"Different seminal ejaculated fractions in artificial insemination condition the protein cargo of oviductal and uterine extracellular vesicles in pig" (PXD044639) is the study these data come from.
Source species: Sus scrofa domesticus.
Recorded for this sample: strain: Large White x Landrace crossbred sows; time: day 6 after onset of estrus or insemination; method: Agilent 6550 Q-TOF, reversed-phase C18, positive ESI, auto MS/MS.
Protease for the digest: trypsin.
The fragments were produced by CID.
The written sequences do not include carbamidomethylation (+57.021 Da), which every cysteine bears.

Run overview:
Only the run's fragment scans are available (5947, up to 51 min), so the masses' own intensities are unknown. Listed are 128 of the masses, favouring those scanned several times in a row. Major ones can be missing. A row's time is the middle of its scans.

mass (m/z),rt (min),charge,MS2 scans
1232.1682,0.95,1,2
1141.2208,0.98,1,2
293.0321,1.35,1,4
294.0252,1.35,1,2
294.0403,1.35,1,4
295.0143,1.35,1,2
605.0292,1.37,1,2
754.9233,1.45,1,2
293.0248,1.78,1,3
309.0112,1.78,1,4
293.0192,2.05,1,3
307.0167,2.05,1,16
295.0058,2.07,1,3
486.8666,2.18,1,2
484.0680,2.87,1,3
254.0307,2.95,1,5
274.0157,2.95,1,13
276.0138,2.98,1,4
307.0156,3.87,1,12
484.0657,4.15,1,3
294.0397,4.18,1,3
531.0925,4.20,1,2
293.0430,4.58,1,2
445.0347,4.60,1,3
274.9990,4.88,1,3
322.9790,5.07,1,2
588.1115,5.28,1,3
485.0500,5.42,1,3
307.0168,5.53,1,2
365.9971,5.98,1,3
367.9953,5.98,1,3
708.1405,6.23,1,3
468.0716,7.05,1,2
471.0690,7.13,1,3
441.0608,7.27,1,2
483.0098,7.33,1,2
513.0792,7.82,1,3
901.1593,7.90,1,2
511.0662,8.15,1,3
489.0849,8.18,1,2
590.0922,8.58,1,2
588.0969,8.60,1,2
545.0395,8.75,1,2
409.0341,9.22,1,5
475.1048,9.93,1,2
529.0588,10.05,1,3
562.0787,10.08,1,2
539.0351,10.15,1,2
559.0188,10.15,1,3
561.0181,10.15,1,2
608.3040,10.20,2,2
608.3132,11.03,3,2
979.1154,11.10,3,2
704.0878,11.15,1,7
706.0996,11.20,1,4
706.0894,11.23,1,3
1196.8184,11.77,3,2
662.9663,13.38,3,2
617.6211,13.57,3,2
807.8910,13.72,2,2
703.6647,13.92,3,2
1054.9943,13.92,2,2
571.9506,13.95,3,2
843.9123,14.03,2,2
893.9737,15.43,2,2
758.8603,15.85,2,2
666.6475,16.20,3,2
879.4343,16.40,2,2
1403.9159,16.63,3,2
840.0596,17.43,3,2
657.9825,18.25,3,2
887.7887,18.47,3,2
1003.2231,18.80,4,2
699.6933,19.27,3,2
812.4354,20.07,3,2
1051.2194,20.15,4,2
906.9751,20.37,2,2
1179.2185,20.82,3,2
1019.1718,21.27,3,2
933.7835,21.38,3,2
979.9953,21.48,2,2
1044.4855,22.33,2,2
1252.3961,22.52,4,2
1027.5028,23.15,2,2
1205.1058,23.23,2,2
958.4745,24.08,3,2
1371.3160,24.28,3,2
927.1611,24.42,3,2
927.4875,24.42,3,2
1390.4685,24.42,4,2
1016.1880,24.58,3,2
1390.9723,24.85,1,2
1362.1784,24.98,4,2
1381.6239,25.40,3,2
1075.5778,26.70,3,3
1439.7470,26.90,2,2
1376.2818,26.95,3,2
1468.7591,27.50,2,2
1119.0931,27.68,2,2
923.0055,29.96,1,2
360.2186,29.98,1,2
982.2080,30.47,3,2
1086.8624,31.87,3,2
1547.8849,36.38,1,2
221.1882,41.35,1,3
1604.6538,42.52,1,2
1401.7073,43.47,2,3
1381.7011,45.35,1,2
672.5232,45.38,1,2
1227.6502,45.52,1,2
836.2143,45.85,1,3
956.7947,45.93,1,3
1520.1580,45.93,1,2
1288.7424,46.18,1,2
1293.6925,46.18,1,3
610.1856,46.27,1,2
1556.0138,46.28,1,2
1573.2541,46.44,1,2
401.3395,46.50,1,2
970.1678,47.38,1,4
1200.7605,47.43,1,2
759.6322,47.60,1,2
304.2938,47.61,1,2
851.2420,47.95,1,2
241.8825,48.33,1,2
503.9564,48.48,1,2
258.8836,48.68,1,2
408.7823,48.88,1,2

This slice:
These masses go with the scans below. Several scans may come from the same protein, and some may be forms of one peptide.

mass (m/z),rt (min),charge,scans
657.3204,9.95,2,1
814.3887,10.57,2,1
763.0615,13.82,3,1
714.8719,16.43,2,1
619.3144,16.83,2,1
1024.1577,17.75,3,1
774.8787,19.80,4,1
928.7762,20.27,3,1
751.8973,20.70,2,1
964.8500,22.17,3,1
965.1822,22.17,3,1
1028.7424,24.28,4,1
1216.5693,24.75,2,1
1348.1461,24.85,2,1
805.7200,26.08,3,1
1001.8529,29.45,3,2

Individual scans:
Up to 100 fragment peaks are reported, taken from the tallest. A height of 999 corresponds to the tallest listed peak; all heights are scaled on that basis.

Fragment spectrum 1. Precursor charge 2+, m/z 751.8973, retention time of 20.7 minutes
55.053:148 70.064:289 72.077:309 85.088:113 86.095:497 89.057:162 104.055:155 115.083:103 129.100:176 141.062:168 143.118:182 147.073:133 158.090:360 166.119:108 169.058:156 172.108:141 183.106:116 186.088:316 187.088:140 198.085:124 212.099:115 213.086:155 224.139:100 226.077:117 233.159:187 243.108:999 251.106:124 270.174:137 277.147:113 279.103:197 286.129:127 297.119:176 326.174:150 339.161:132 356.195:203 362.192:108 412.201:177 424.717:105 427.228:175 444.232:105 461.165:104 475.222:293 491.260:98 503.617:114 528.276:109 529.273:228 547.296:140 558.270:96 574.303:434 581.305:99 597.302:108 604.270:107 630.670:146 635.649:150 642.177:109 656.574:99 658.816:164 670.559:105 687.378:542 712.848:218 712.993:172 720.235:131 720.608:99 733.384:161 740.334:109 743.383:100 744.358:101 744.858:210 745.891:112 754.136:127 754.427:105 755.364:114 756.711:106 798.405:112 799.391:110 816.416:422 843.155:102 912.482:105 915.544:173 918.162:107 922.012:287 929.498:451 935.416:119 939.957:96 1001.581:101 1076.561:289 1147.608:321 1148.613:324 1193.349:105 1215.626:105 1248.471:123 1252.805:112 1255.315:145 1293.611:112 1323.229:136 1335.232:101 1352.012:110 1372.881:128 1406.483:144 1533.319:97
First choice: NAGLAFIELVNEGR
Certainty: confident
Peak labels: 86.095 -> immonium L/I; 158.090 -> a2; 169.058 -> b2-NH3; 186.088 -> b2; 243.108 -> b3; 339.161 -> b4-NH3; 356.195 -> b4; 427.228 -> b5; 475.222 -> y4; 574.303 -> b6; 687.378 -> b7; 743.383 -> prec-NH3 2+; 798.405 -> b8-H2O; 799.391 -> b8-NH3; 816.416 -> b8; 912.482 -> b9-NH3; 929.498 -> b9; 1076.561 -> y9; 1147.608 -> y10; 1148.613 -> y10 iso1

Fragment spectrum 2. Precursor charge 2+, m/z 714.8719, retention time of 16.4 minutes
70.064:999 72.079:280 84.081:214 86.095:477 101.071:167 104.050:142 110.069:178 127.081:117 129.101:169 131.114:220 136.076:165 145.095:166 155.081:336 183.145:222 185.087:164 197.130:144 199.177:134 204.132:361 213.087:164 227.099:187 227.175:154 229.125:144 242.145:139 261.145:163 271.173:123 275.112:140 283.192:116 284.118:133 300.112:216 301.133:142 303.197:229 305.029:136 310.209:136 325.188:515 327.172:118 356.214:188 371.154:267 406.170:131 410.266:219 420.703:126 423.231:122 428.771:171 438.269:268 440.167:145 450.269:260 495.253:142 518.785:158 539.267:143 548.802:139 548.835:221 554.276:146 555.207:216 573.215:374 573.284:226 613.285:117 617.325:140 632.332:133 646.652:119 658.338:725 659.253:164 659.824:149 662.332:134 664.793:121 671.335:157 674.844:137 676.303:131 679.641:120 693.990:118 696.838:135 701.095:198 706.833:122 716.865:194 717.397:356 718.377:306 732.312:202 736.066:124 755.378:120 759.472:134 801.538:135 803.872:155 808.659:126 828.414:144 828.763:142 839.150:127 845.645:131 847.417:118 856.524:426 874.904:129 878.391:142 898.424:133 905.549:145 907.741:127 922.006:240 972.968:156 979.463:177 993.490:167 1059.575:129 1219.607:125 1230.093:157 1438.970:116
First choice: SPDASDPPLVFVGK
Certainty: leaning
Peak labels: 70.064 -> immonium P; 72.079 -> immonium V; 84.081 -> immonium K-NH3; 86.095 -> immonium L/I; 129.101 -> y1-H2O; 204.132 -> y2; 300.112 -> b3; 303.197 -> y3; 310.209 -> int(PLV); 371.154 -> b4; 428.771 -> y8 2+; 440.167 -> b5-H2O; 450.269 -> y4; 555.207 -> b6-H2O; 573.215 -> b6; 759.472 -> y7; 856.524 -> y8; 979.463 -> b10

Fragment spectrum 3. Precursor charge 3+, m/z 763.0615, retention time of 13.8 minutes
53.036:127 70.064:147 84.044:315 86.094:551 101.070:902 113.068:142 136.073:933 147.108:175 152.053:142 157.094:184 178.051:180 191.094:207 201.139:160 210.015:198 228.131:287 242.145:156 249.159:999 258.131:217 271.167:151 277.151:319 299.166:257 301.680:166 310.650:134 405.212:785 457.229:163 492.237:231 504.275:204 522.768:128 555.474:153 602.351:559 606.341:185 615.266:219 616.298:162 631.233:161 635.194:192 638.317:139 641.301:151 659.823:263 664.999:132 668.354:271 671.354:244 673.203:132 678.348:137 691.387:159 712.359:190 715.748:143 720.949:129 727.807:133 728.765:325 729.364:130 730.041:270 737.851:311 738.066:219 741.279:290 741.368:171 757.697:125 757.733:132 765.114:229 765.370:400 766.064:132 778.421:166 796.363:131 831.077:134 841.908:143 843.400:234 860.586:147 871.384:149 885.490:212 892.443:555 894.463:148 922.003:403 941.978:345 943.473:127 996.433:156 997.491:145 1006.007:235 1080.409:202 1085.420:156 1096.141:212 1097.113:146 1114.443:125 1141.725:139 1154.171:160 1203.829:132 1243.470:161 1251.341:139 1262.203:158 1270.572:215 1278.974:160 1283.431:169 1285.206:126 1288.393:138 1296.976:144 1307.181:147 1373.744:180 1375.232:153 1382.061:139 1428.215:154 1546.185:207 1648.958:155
First choice: YLQVTTVNSHGSDPSVPSGLTK
Certainty: leaning
Peak labels: 70.064 -> immonium P; 84.044 -> immonium Q-NH3; 86.094 -> immonium L/I; 101.070 -> immonium Q; 136.073 -> immonium Y; 249.159 -> a2; 277.151 -> b2; 301.680 -> y6 2+; 405.212 -> b3; 504.275 -> b4; 602.351 -> y6; 741.368 -> b14-H2O 2+; 841.908 -> y17 2+; 843.400 -> b16 2+; 885.490 -> y9; 892.443 -> y18 2+; 941.978 -> y19 2+; 997.491 -> y20-NH3 2+; 1006.007 -> y20 2+

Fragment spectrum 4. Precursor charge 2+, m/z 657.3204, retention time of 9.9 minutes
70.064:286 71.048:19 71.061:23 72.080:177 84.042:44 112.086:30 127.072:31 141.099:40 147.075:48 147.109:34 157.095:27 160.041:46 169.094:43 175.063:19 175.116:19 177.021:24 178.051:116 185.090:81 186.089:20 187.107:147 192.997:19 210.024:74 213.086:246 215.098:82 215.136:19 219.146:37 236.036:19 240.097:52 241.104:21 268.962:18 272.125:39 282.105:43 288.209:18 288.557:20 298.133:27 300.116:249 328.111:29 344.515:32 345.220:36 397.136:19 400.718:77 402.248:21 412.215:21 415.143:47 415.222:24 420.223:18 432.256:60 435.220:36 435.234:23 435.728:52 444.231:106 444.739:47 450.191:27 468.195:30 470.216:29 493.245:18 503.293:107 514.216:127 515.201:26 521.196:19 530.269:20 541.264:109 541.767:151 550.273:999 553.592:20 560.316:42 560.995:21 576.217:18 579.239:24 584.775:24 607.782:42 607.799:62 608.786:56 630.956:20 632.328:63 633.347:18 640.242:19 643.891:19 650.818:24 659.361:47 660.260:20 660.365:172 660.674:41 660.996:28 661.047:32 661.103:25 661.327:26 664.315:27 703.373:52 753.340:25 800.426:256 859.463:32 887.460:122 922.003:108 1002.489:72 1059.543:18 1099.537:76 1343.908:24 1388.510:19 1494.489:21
First choice: VDPDSPAEASGLR
Certainty: confident
Peak labels: 70.064 -> immonium P; 72.080 -> immonium V; 112.086 -> immonium R-NH3; 175.116 -> y1; 187.107 -> a2; 213.086 -> int(DP); 215.098 -> b2; 272.125 -> int(AEA); 300.116 -> int(PDS); 328.111 -> int(DPD); 345.220 -> y3; 400.718 -> y8 2+; 415.143 -> int(DPDS); 415.222 -> y4-NH3; 432.256 -> y4; 435.234 -> y9-H2O 2+; 435.728 -> y9-NH3 2+; 444.231 -> y9 2+; 503.293 -> y5; 514.216 -> b5; 541.264 -> y11-H2O 2+; 541.767 -> y11-NH3 2+; 550.273 -> y11 2+; 607.782 -> y12 2+; 632.328 -> y6; 703.373 -> y7; 800.426 -> y8; 887.460 -> y9; 1002.489 -> y10; 1099.537 -> y11

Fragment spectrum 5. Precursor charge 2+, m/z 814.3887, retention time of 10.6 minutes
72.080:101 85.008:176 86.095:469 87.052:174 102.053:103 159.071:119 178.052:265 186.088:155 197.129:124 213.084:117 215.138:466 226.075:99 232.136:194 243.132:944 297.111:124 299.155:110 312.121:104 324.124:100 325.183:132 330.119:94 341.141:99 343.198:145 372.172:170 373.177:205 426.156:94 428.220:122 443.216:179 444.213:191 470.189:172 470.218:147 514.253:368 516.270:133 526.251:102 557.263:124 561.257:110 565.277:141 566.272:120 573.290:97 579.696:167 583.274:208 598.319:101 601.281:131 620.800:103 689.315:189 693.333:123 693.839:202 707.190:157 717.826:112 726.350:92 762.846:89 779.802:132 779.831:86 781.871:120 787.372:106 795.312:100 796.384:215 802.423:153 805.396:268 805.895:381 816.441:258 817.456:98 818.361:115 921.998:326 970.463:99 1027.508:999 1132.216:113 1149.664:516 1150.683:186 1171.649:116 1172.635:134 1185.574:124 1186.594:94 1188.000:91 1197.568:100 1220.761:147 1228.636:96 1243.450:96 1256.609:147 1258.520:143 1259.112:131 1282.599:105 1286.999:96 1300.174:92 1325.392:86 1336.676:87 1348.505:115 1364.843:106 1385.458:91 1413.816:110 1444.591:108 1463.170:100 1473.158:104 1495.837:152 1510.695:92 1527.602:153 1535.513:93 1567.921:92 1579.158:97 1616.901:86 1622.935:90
First choice: LEEAGTPQLQEEAGR
Certainty: confident
Peak labels: 86.095 -> immonium L/I; 102.053 -> immonium E; 215.138 -> a2; 232.136 -> y2; 243.132 -> b2; 372.172 -> b3; 514.253 -> y9 2+; 561.257 -> y5; 601.281 -> b6; 689.315 -> y6; 693.333 -> y13 2+; 693.839 -> y13 2+ iso1; 805.396 -> prec-H2O 2+; 805.895 -> prec-H2O 2+ iso1; 1027.508 -> y9; 1185.574 -> y11; 1256.609 -> y12

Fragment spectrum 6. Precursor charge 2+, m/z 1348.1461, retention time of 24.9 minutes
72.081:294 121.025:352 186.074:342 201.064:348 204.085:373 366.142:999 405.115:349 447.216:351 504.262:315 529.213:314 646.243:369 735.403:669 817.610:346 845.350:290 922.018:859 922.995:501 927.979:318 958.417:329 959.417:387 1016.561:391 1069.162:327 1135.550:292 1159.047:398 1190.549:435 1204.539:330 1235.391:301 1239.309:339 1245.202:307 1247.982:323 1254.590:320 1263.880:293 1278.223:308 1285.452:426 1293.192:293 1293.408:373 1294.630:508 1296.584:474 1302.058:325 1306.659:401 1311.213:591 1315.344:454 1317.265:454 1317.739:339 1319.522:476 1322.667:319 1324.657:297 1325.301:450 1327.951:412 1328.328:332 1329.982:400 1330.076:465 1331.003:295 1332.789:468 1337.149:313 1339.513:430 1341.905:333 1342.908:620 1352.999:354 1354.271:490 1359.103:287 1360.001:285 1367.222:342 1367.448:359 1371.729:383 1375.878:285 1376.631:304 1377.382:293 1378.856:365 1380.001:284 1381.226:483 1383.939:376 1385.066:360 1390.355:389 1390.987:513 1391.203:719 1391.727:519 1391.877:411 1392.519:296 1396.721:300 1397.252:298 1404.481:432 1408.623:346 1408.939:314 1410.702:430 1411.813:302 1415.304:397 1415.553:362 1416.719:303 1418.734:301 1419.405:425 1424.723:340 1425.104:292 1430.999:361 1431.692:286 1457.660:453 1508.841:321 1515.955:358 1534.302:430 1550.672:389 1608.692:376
First choice: DQCLEAGALFQDPSFPALPSSLGFK
Certainty: tentative
Peak labels: 646.243 -> b5; 735.403 -> y7; 845.350 -> b8; 958.417 -> b9; 959.417 -> b9 iso1; 1016.561 -> y10

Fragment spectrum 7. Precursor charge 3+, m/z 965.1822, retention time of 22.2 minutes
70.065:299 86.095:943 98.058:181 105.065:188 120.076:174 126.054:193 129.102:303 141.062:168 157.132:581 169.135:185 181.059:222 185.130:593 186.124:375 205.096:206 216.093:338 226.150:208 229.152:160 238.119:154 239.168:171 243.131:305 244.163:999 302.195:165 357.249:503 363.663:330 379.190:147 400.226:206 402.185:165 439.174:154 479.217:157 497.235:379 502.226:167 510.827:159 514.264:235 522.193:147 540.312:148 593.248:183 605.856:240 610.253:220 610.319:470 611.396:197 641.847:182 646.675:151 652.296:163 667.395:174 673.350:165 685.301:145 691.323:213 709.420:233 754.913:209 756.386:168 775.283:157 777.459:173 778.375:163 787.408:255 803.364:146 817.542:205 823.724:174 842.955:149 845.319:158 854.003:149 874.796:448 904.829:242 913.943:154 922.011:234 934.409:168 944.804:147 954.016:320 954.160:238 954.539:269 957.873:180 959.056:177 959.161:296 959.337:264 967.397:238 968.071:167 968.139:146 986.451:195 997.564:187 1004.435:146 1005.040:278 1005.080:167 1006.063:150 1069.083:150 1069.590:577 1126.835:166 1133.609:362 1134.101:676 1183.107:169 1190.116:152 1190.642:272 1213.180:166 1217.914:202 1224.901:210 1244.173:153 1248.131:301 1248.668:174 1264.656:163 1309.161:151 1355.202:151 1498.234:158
First choice: ALSQNLEETPVVFEDVTLHQ[+0.9840]ATILPK
Certainty: tentative
Peak labels: 70.065 -> immonium P; 86.095 -> immonium L/I; 129.102 -> y1-H2O; 157.132 -> a2; 185.130 -> b2; 244.163 -> y2; 357.249 -> y3; 400.226 -> b4; 497.235 -> b5-NH3; 514.264 -> b5; 610.319 -> b6-NH3; 756.386 -> b7; 874.796 -> y23 3+; 954.539 -> y17 2+; 959.161 -> prec-H2O 3+; 1005.040 -> y18 2+; 1069.590 -> y19 2+; 1134.101 -> y20 2+; 1190.642 -> y21 2+; 1264.656 -> b12-NH3; 1355.202 -> y24 2+

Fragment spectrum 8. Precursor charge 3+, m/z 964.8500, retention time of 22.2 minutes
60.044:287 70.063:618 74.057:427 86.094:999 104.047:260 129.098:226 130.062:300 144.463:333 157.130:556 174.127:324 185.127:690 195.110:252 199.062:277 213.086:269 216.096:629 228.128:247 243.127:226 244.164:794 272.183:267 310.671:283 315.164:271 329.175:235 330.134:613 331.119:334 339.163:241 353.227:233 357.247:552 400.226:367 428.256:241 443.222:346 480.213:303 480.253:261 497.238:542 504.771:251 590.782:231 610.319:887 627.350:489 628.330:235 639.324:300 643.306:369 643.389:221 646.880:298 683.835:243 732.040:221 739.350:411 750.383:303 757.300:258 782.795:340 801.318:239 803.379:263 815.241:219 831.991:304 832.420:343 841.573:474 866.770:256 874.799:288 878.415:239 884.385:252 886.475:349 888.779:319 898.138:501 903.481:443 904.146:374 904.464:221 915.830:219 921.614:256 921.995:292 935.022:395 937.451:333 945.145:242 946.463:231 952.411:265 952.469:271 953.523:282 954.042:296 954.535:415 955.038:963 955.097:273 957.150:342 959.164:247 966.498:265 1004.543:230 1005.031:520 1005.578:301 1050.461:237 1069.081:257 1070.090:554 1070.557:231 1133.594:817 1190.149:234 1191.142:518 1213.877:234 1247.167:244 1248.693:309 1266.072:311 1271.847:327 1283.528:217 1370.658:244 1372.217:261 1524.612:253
First choice: ALSQNLEETPVVFEDVTLHQATILPK
Certainty: fairly confident
Peak labels: 60.044 -> immonium S; 70.063 -> immonium P; 86.094 -> immonium L/I; 157.130 -> a2; 185.127 -> b2; 244.164 -> y2; 357.247 -> y3; 400.226 -> b4; 443.222 -> int(LSQN); 497.238 -> b5-NH3; 610.319 -> b6-NH3; 627.350 -> b6; 739.350 -> b7-NH3; 903.481 -> y24 3+; 954.042 -> y17 2+; 954.535 -> y17 2+ iso1; 959.164 -> prec-NH3 3+; 1004.543 -> y18 2+; 1069.081 -> y19 2+; 1133.594 -> y20 2+; 1190.149 -> y21 2+; 1247.167 -> y22 2+

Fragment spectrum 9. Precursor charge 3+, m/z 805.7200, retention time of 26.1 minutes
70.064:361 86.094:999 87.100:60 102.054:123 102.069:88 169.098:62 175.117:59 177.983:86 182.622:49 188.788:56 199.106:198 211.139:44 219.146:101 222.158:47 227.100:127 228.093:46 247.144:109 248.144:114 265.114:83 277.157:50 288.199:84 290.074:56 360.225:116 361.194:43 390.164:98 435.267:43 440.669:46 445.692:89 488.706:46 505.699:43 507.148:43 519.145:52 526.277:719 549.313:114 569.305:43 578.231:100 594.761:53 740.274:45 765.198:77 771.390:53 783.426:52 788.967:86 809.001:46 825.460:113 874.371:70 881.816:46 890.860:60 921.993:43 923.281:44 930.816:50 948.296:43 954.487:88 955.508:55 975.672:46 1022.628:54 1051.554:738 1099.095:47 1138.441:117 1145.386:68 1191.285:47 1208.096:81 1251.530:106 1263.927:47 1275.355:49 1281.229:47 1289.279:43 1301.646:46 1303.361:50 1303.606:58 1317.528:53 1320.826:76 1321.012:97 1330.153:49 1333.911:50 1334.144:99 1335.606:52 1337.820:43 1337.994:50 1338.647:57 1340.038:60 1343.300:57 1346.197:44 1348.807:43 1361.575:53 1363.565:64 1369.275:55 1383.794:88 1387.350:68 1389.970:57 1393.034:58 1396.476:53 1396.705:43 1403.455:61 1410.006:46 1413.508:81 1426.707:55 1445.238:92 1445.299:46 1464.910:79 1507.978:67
First choice: VFIMDNCEELIPEYLNFIR
Certainty: confident
Peak labels: 70.064 -> immonium P; 86.094 -> immonium L/I; 102.054 -> immonium E; 175.117 -> y1; 199.106 -> int(PE-CO); 219.146 -> a2; 227.100 -> int(PE); 247.144 -> b2; 288.199 -> y2; 360.225 -> b3; 390.164 -> int(PEY); 435.267 -> y3; 519.145 -> int(DNCE); 526.277 -> y8 2+; 549.313 -> y4; 825.460 -> y6; 954.487 -> y7; 1051.554 -> y8; 1138.441 -> b9; 1251.530 -> b10

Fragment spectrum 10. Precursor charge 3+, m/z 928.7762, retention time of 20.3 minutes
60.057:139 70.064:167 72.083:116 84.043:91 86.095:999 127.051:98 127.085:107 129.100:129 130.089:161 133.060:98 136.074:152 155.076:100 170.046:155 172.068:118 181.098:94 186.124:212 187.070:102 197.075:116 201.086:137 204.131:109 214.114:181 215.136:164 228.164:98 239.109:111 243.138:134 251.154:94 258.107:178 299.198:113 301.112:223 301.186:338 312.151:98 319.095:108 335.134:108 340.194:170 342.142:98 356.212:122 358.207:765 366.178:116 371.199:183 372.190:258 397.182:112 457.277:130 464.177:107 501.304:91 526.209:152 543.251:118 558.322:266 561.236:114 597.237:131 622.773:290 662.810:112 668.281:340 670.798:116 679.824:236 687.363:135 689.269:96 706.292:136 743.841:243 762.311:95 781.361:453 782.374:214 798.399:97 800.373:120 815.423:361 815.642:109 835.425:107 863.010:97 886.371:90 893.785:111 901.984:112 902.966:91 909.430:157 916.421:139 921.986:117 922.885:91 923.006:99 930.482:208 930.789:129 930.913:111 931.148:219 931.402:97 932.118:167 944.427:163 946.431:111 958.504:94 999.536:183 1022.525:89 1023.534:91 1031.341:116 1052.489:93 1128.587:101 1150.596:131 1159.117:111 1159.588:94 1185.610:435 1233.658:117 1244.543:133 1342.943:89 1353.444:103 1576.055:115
First choice: HIDCAAIYGNELEIGEALQETVGPGK
Certainty: confident
Peak labels: 70.064 -> immonium P; 72.083 -> immonium V; 84.043 -> immonium E-H2O; 86.095 -> immonium L/I; 129.100 -> y1-H2O; 130.089 -> y1-NH3; 136.074 -> immonium Y; 186.124 -> y2-H2O; 187.070 -> int(GE); 201.086 -> int(EA); 204.131 -> y2; 251.154 -> b2; 258.107 -> int(QE); 301.112 -> int(GNE); 301.186 -> y3; 335.134 -> int(YGN); 340.194 -> y4-H2O; 358.207 -> y4; 366.178 -> b3; 457.277 -> y5; 464.177 -> int(YGNE); 526.209 -> b4; 558.322 -> y6; 597.237 -> b5; 622.773 -> b11 2+; 668.281 -> b6; 670.798 -> b12-NH3 2+; 687.363 -> y7; 743.841 -> b13 2+; 781.361 -> b7; 798.399 -> y8-NH3; 800.373 -> b14 2+; 815.423 -> y8; 835.425 -> y16 2+; 944.427 -> b8; 999.536 -> y10; 1128.587 -> y11; 1185.610 -> y12; 1244.543 -> b11

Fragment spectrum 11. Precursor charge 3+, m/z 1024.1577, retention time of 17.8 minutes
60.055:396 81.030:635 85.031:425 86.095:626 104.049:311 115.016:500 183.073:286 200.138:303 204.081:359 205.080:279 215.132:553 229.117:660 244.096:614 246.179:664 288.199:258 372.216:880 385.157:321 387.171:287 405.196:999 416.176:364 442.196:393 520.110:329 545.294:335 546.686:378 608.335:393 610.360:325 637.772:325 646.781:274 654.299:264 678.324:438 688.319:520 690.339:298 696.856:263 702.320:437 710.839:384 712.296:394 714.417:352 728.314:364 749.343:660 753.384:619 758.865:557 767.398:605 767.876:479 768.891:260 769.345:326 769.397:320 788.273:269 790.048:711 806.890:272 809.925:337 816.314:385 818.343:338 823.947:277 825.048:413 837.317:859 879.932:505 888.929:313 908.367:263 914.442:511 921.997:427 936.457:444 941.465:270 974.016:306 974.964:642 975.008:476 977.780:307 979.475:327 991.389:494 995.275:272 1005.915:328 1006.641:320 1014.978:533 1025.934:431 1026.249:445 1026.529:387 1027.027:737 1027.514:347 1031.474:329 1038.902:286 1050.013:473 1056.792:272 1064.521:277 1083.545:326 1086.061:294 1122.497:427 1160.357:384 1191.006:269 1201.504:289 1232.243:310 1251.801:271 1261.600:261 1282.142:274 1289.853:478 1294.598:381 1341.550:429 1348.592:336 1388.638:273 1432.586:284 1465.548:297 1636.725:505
First choice: SHALGNQNLENEILLEGDDDTLSSVEEK via the M+1 peak
Certainty: doubtful
Peak labels: 86.095 -> immonium L/I; 104.049 -> b2-H2O 2+; 405.196 -> y3; 654.299 -> b12 2+; 678.324 -> y6; 690.339 -> b7-H2O; 702.320 -> b13-NH3 2+; 710.839 -> b13 2+; 712.296 -> y13 2+; 758.865 -> b14-NH3 2+; 767.398 -> b14 2+; 879.932 -> b16-NH3 2+; 1064.521 -> b10; 1122.497 -> y10; 1388.638 -> b26-H2O 2+

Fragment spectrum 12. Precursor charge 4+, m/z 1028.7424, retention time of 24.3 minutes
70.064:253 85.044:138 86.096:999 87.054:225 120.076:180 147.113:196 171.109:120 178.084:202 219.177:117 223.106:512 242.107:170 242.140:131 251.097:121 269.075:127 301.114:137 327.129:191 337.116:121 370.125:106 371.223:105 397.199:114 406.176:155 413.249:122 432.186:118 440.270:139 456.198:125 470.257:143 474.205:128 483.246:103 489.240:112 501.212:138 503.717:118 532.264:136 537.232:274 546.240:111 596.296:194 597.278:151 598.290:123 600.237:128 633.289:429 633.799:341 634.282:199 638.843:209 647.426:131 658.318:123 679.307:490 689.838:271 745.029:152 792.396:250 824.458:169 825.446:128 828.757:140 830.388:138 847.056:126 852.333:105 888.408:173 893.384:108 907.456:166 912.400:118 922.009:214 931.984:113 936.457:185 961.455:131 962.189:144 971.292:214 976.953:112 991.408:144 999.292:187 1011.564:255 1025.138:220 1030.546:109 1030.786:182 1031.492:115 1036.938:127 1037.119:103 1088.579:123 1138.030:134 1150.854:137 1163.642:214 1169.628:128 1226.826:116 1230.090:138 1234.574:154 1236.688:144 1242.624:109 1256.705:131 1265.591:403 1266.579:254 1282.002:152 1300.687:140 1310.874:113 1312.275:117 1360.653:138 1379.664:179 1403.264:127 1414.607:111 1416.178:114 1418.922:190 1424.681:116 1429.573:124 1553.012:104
First choice: SYPGSQLDILIDQGKDDQFLSDGQLLPDNFIAACTEK
Certainty: tentative
Peak labels: 70.064 -> immonium P; 86.096 -> immonium L/I; 87.054 -> immonium N; 147.113 -> y1; 223.106 -> a2; 301.114 -> int(DQG); 327.129 -> int(PDN); 474.205 -> b5-H2O; 537.232 -> y4; 633.289 -> y11 2+; 658.318 -> int(PDNFIA); 679.307 -> y6; 689.838 -> y12 2+; 792.396 -> y7; 961.455 -> b9; 1169.628 -> b11-H2O; 1265.591 -> y11; 1360.653 -> y12-H2O

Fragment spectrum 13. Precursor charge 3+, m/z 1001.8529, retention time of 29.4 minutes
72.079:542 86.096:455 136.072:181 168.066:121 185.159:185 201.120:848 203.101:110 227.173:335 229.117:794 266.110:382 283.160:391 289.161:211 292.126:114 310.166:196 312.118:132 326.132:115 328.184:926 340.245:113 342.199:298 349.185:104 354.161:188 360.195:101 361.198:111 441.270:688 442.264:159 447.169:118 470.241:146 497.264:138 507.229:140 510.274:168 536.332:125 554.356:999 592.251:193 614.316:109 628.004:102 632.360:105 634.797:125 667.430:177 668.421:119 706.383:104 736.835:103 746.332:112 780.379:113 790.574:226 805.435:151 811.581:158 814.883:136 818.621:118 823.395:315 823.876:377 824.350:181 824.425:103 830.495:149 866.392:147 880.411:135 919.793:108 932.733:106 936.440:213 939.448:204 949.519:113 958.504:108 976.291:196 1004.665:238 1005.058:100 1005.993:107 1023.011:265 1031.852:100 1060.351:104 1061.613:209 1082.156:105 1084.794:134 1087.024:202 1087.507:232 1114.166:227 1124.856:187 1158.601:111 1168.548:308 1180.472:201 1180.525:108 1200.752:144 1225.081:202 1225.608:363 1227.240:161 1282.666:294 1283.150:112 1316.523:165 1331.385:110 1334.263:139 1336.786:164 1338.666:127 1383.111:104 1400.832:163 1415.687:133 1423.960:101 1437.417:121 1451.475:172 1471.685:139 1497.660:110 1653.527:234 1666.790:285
First choice: DLVILLYETALLSSGFSLEDPQ[+0.9840]THANR
Certainty: fairly confident
Peak labels: 72.079 -> immonium V; 86.096 -> immonium L/I; 201.120 -> a2; 229.117 -> b2; 289.161 -> y2; 292.126 -> int(SGF); 328.184 -> b3; 360.195 -> y3; 441.270 -> b4; 497.264 -> y4; 536.332 -> b5-H2O; 554.356 -> b5; 634.797 -> y11 2+; 667.430 -> b6; 736.835 -> y13 2+; 814.883 -> y15-H2O 2+; 823.876 -> y15 2+; 830.495 -> b7; 880.411 -> y16 2+; 1023.011 -> y19 2+; 1087.507 -> y20 2+; 1225.608 -> y22 2+; 1338.666 -> y24 2+

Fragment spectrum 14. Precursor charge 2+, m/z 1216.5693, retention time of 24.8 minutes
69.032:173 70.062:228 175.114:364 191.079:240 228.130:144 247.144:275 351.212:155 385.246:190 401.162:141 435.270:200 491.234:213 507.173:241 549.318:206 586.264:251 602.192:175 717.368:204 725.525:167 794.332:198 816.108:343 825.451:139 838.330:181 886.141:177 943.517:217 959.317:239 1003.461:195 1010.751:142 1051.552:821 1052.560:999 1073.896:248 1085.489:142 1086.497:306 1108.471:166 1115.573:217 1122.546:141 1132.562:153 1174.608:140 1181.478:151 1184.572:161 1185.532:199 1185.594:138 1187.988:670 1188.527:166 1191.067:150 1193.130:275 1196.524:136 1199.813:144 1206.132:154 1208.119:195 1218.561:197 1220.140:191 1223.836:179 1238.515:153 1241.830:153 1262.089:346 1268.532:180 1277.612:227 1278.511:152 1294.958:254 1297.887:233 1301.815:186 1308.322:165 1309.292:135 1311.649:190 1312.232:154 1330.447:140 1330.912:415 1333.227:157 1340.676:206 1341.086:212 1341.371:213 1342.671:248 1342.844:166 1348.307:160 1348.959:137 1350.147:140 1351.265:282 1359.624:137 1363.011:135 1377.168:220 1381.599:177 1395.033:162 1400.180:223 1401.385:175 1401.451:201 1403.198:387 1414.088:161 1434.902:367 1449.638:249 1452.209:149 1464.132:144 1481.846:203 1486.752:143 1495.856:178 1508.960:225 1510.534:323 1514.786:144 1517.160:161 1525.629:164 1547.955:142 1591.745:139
First choice: VFIM[+15.9949]DN[+0.9840]CEELIPEYLNFIR
Certainty: tentative
Peak labels: 247.144 -> b2; 435.270 -> y3; 549.318 -> y4; 825.451 -> y6; 1051.552 -> y8; 1052.560 -> y8 iso1; 1184.572 -> prec-CH4SO 2+; 1268.532 -> b10; 1381.599 -> b11

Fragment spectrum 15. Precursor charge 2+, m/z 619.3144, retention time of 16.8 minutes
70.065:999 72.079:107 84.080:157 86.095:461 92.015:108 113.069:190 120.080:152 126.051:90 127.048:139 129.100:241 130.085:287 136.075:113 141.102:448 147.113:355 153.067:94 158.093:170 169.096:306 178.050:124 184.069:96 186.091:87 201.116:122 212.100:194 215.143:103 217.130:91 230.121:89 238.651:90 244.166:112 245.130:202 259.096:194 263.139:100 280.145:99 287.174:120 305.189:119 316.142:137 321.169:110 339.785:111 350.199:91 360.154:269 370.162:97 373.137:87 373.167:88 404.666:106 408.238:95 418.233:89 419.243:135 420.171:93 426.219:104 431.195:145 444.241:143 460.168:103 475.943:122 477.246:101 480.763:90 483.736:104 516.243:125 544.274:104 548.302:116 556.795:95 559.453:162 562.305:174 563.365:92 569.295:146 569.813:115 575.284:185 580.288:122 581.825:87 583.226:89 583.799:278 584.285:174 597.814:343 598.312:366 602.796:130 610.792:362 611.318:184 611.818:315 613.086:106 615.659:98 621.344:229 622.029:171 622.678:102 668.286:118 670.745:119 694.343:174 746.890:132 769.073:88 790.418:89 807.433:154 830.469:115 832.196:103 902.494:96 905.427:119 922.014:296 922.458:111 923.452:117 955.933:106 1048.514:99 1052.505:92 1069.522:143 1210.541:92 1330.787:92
First choice: APFDLFEN[+0.9840]RK
Certainty: fairly confident
Also possible: APFDLFENR[+0.9840]K [doubtful]
Positional isomers that this scan does not fully resolve.
Peak labels (best match): 70.065 -> immonium P; 84.080 -> immonium K-NH3; 86.095 -> immonium L/I; 120.080 -> immonium F; 129.100 -> y1-H2O; 130.085 -> y1-NH3; 141.102 -> a2; 147.113 -> y1; 169.096 -> b2; 360.154 -> int(PFD); 418.233 -> y3; 431.195 -> b4; 544.274 -> b5; 575.284 -> y9-NH3 2+; 583.799 -> y9 2+; 610.792 -> prec-NH3 2+; 694.343 -> y5; 790.418 -> y6-NH3; 807.433 -> y6; 905.427 -> y7-NH3; 922.458 -> y7; 1052.505 -> y8-NH3; 1069.522 -> y8

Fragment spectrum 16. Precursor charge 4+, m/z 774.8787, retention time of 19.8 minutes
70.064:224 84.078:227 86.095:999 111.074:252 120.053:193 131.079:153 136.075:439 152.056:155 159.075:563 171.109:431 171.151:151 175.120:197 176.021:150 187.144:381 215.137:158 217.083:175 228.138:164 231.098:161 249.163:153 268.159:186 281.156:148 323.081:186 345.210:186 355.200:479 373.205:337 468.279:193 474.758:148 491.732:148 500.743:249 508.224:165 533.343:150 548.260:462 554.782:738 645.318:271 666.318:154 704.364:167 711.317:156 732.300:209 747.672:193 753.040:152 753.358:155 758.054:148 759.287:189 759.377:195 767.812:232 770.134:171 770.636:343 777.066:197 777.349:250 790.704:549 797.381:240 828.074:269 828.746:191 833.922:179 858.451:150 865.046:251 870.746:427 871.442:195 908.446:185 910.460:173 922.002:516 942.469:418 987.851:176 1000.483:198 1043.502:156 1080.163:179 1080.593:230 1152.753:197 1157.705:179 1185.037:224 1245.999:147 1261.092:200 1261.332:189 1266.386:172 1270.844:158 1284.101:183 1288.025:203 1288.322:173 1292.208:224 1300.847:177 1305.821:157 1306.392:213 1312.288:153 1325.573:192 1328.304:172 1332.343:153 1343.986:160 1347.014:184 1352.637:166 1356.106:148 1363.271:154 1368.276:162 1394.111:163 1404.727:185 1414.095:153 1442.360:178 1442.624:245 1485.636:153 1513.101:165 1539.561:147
First choice: SALTIQLIQNHFVDEYDPTIEDSYRK via the M+1 peak
Certainty: doubtful
Also possible: SALTIQ[+0.9840]LIQNHFVDEYDPTIEDSYRK [doubtful]; SALTIQLIQN[+0.9840]HFVDEYDPTIEDSYRK [doubtful]
Peak labels (best match): 70.064 -> immonium P; 86.095 -> immonium L/I; 131.079 -> a2; 136.075 -> immonium Y; 159.075 -> b2; 345.210 -> a4; 355.200 -> b4-H2O; 373.205 -> b4; 468.279 -> b5-H2O; 554.782 -> y9 2+; 770.134 -> prec-H2O 4+; 797.381 -> y6; 828.074 -> y20 3+; 870.746 -> y21 3+; 908.446 -> y22 3+; 910.460 -> y7; 1185.037 -> y19 2+

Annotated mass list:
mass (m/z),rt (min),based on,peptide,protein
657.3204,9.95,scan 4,VDPDSPAEASGLR,NHERF1
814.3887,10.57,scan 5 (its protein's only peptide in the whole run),LEEAGTPQLQEEAGR,PTX3 (rests on one peptide)
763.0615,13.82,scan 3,YLQVTTVNSHGSDPSVPSGLTK (uncertain),"CLU, if the peptide is right"
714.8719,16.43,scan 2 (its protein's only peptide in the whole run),SPDASDPPLVFVGK (uncertain),"LAP3, if the peptide is right (rests on one peptide)"
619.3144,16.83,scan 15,APFDLFEN[+0.9840]RK (site uncertain),HSP90AA1
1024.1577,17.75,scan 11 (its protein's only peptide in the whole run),SHALGNQNLENEILLEGDDDTLSSVEEK via the M+1 peak (only a guess),"LRBA, if the peptide is right (rests on one peptide)"
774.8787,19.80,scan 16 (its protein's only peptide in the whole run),SALTIQLIQNHFVDEYDPTIEDSYRK via the M+1 peak (only a guess),"NRAS, if the peptide is right (rests on one peptide)"
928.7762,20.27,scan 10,HIDCAAIYGNELEIGEALQETVGPGK,AKR1A1
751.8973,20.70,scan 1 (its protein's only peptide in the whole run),NAGLAFIELVNEGR,LRBA (rests on one peptide)
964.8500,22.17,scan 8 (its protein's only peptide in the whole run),ALSQNLEETPVVFEDVTLHQATILPK,Fatty acid synthase (A0A4X1U8L3) (rests on one peptide)
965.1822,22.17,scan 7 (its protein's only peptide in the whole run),ALSQNLEETPVVFEDVTLHQ[+0.9840]ATILPK (uncertain),"Fatty acid synthase (A0A4X1U8L3), if the peptide is right (rests on one peptide)"
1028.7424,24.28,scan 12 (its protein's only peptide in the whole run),SYPGSQLDILIDQGKDDQFLSDGQLLPDNFIAACTEK (uncertain),"ESD, if the peptide is right (rests on one peptide)"
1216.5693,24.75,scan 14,VFIM[+15.9949]DN[+0.9840]CEELIPEYLNFIR (only a guess),"HSP90AA1, if the peptide is right"
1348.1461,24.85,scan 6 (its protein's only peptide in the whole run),DQCLEAGALFQDPSFPALPSSLGFK (uncertain),"Calpain-2 catalytic subunit (A0A8D1V4E1), if the peptide is right (rests on one peptide)"
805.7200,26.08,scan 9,VFIMDNCEELIPEYLNFIR,HSP90AA1
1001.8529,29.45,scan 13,DLVILLYETALLSSGFSLEDPQ[+0.9840]THANR,HSP90AA1

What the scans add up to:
- Scans 9, 13 and 15: 3 peptides of Heat shock protein HSP 90-alpha (HSP90AA1, O02705). These scans cover residues 348-357, 369-387 and 662-688 of its 733 residues. Scan 14 may belong here too.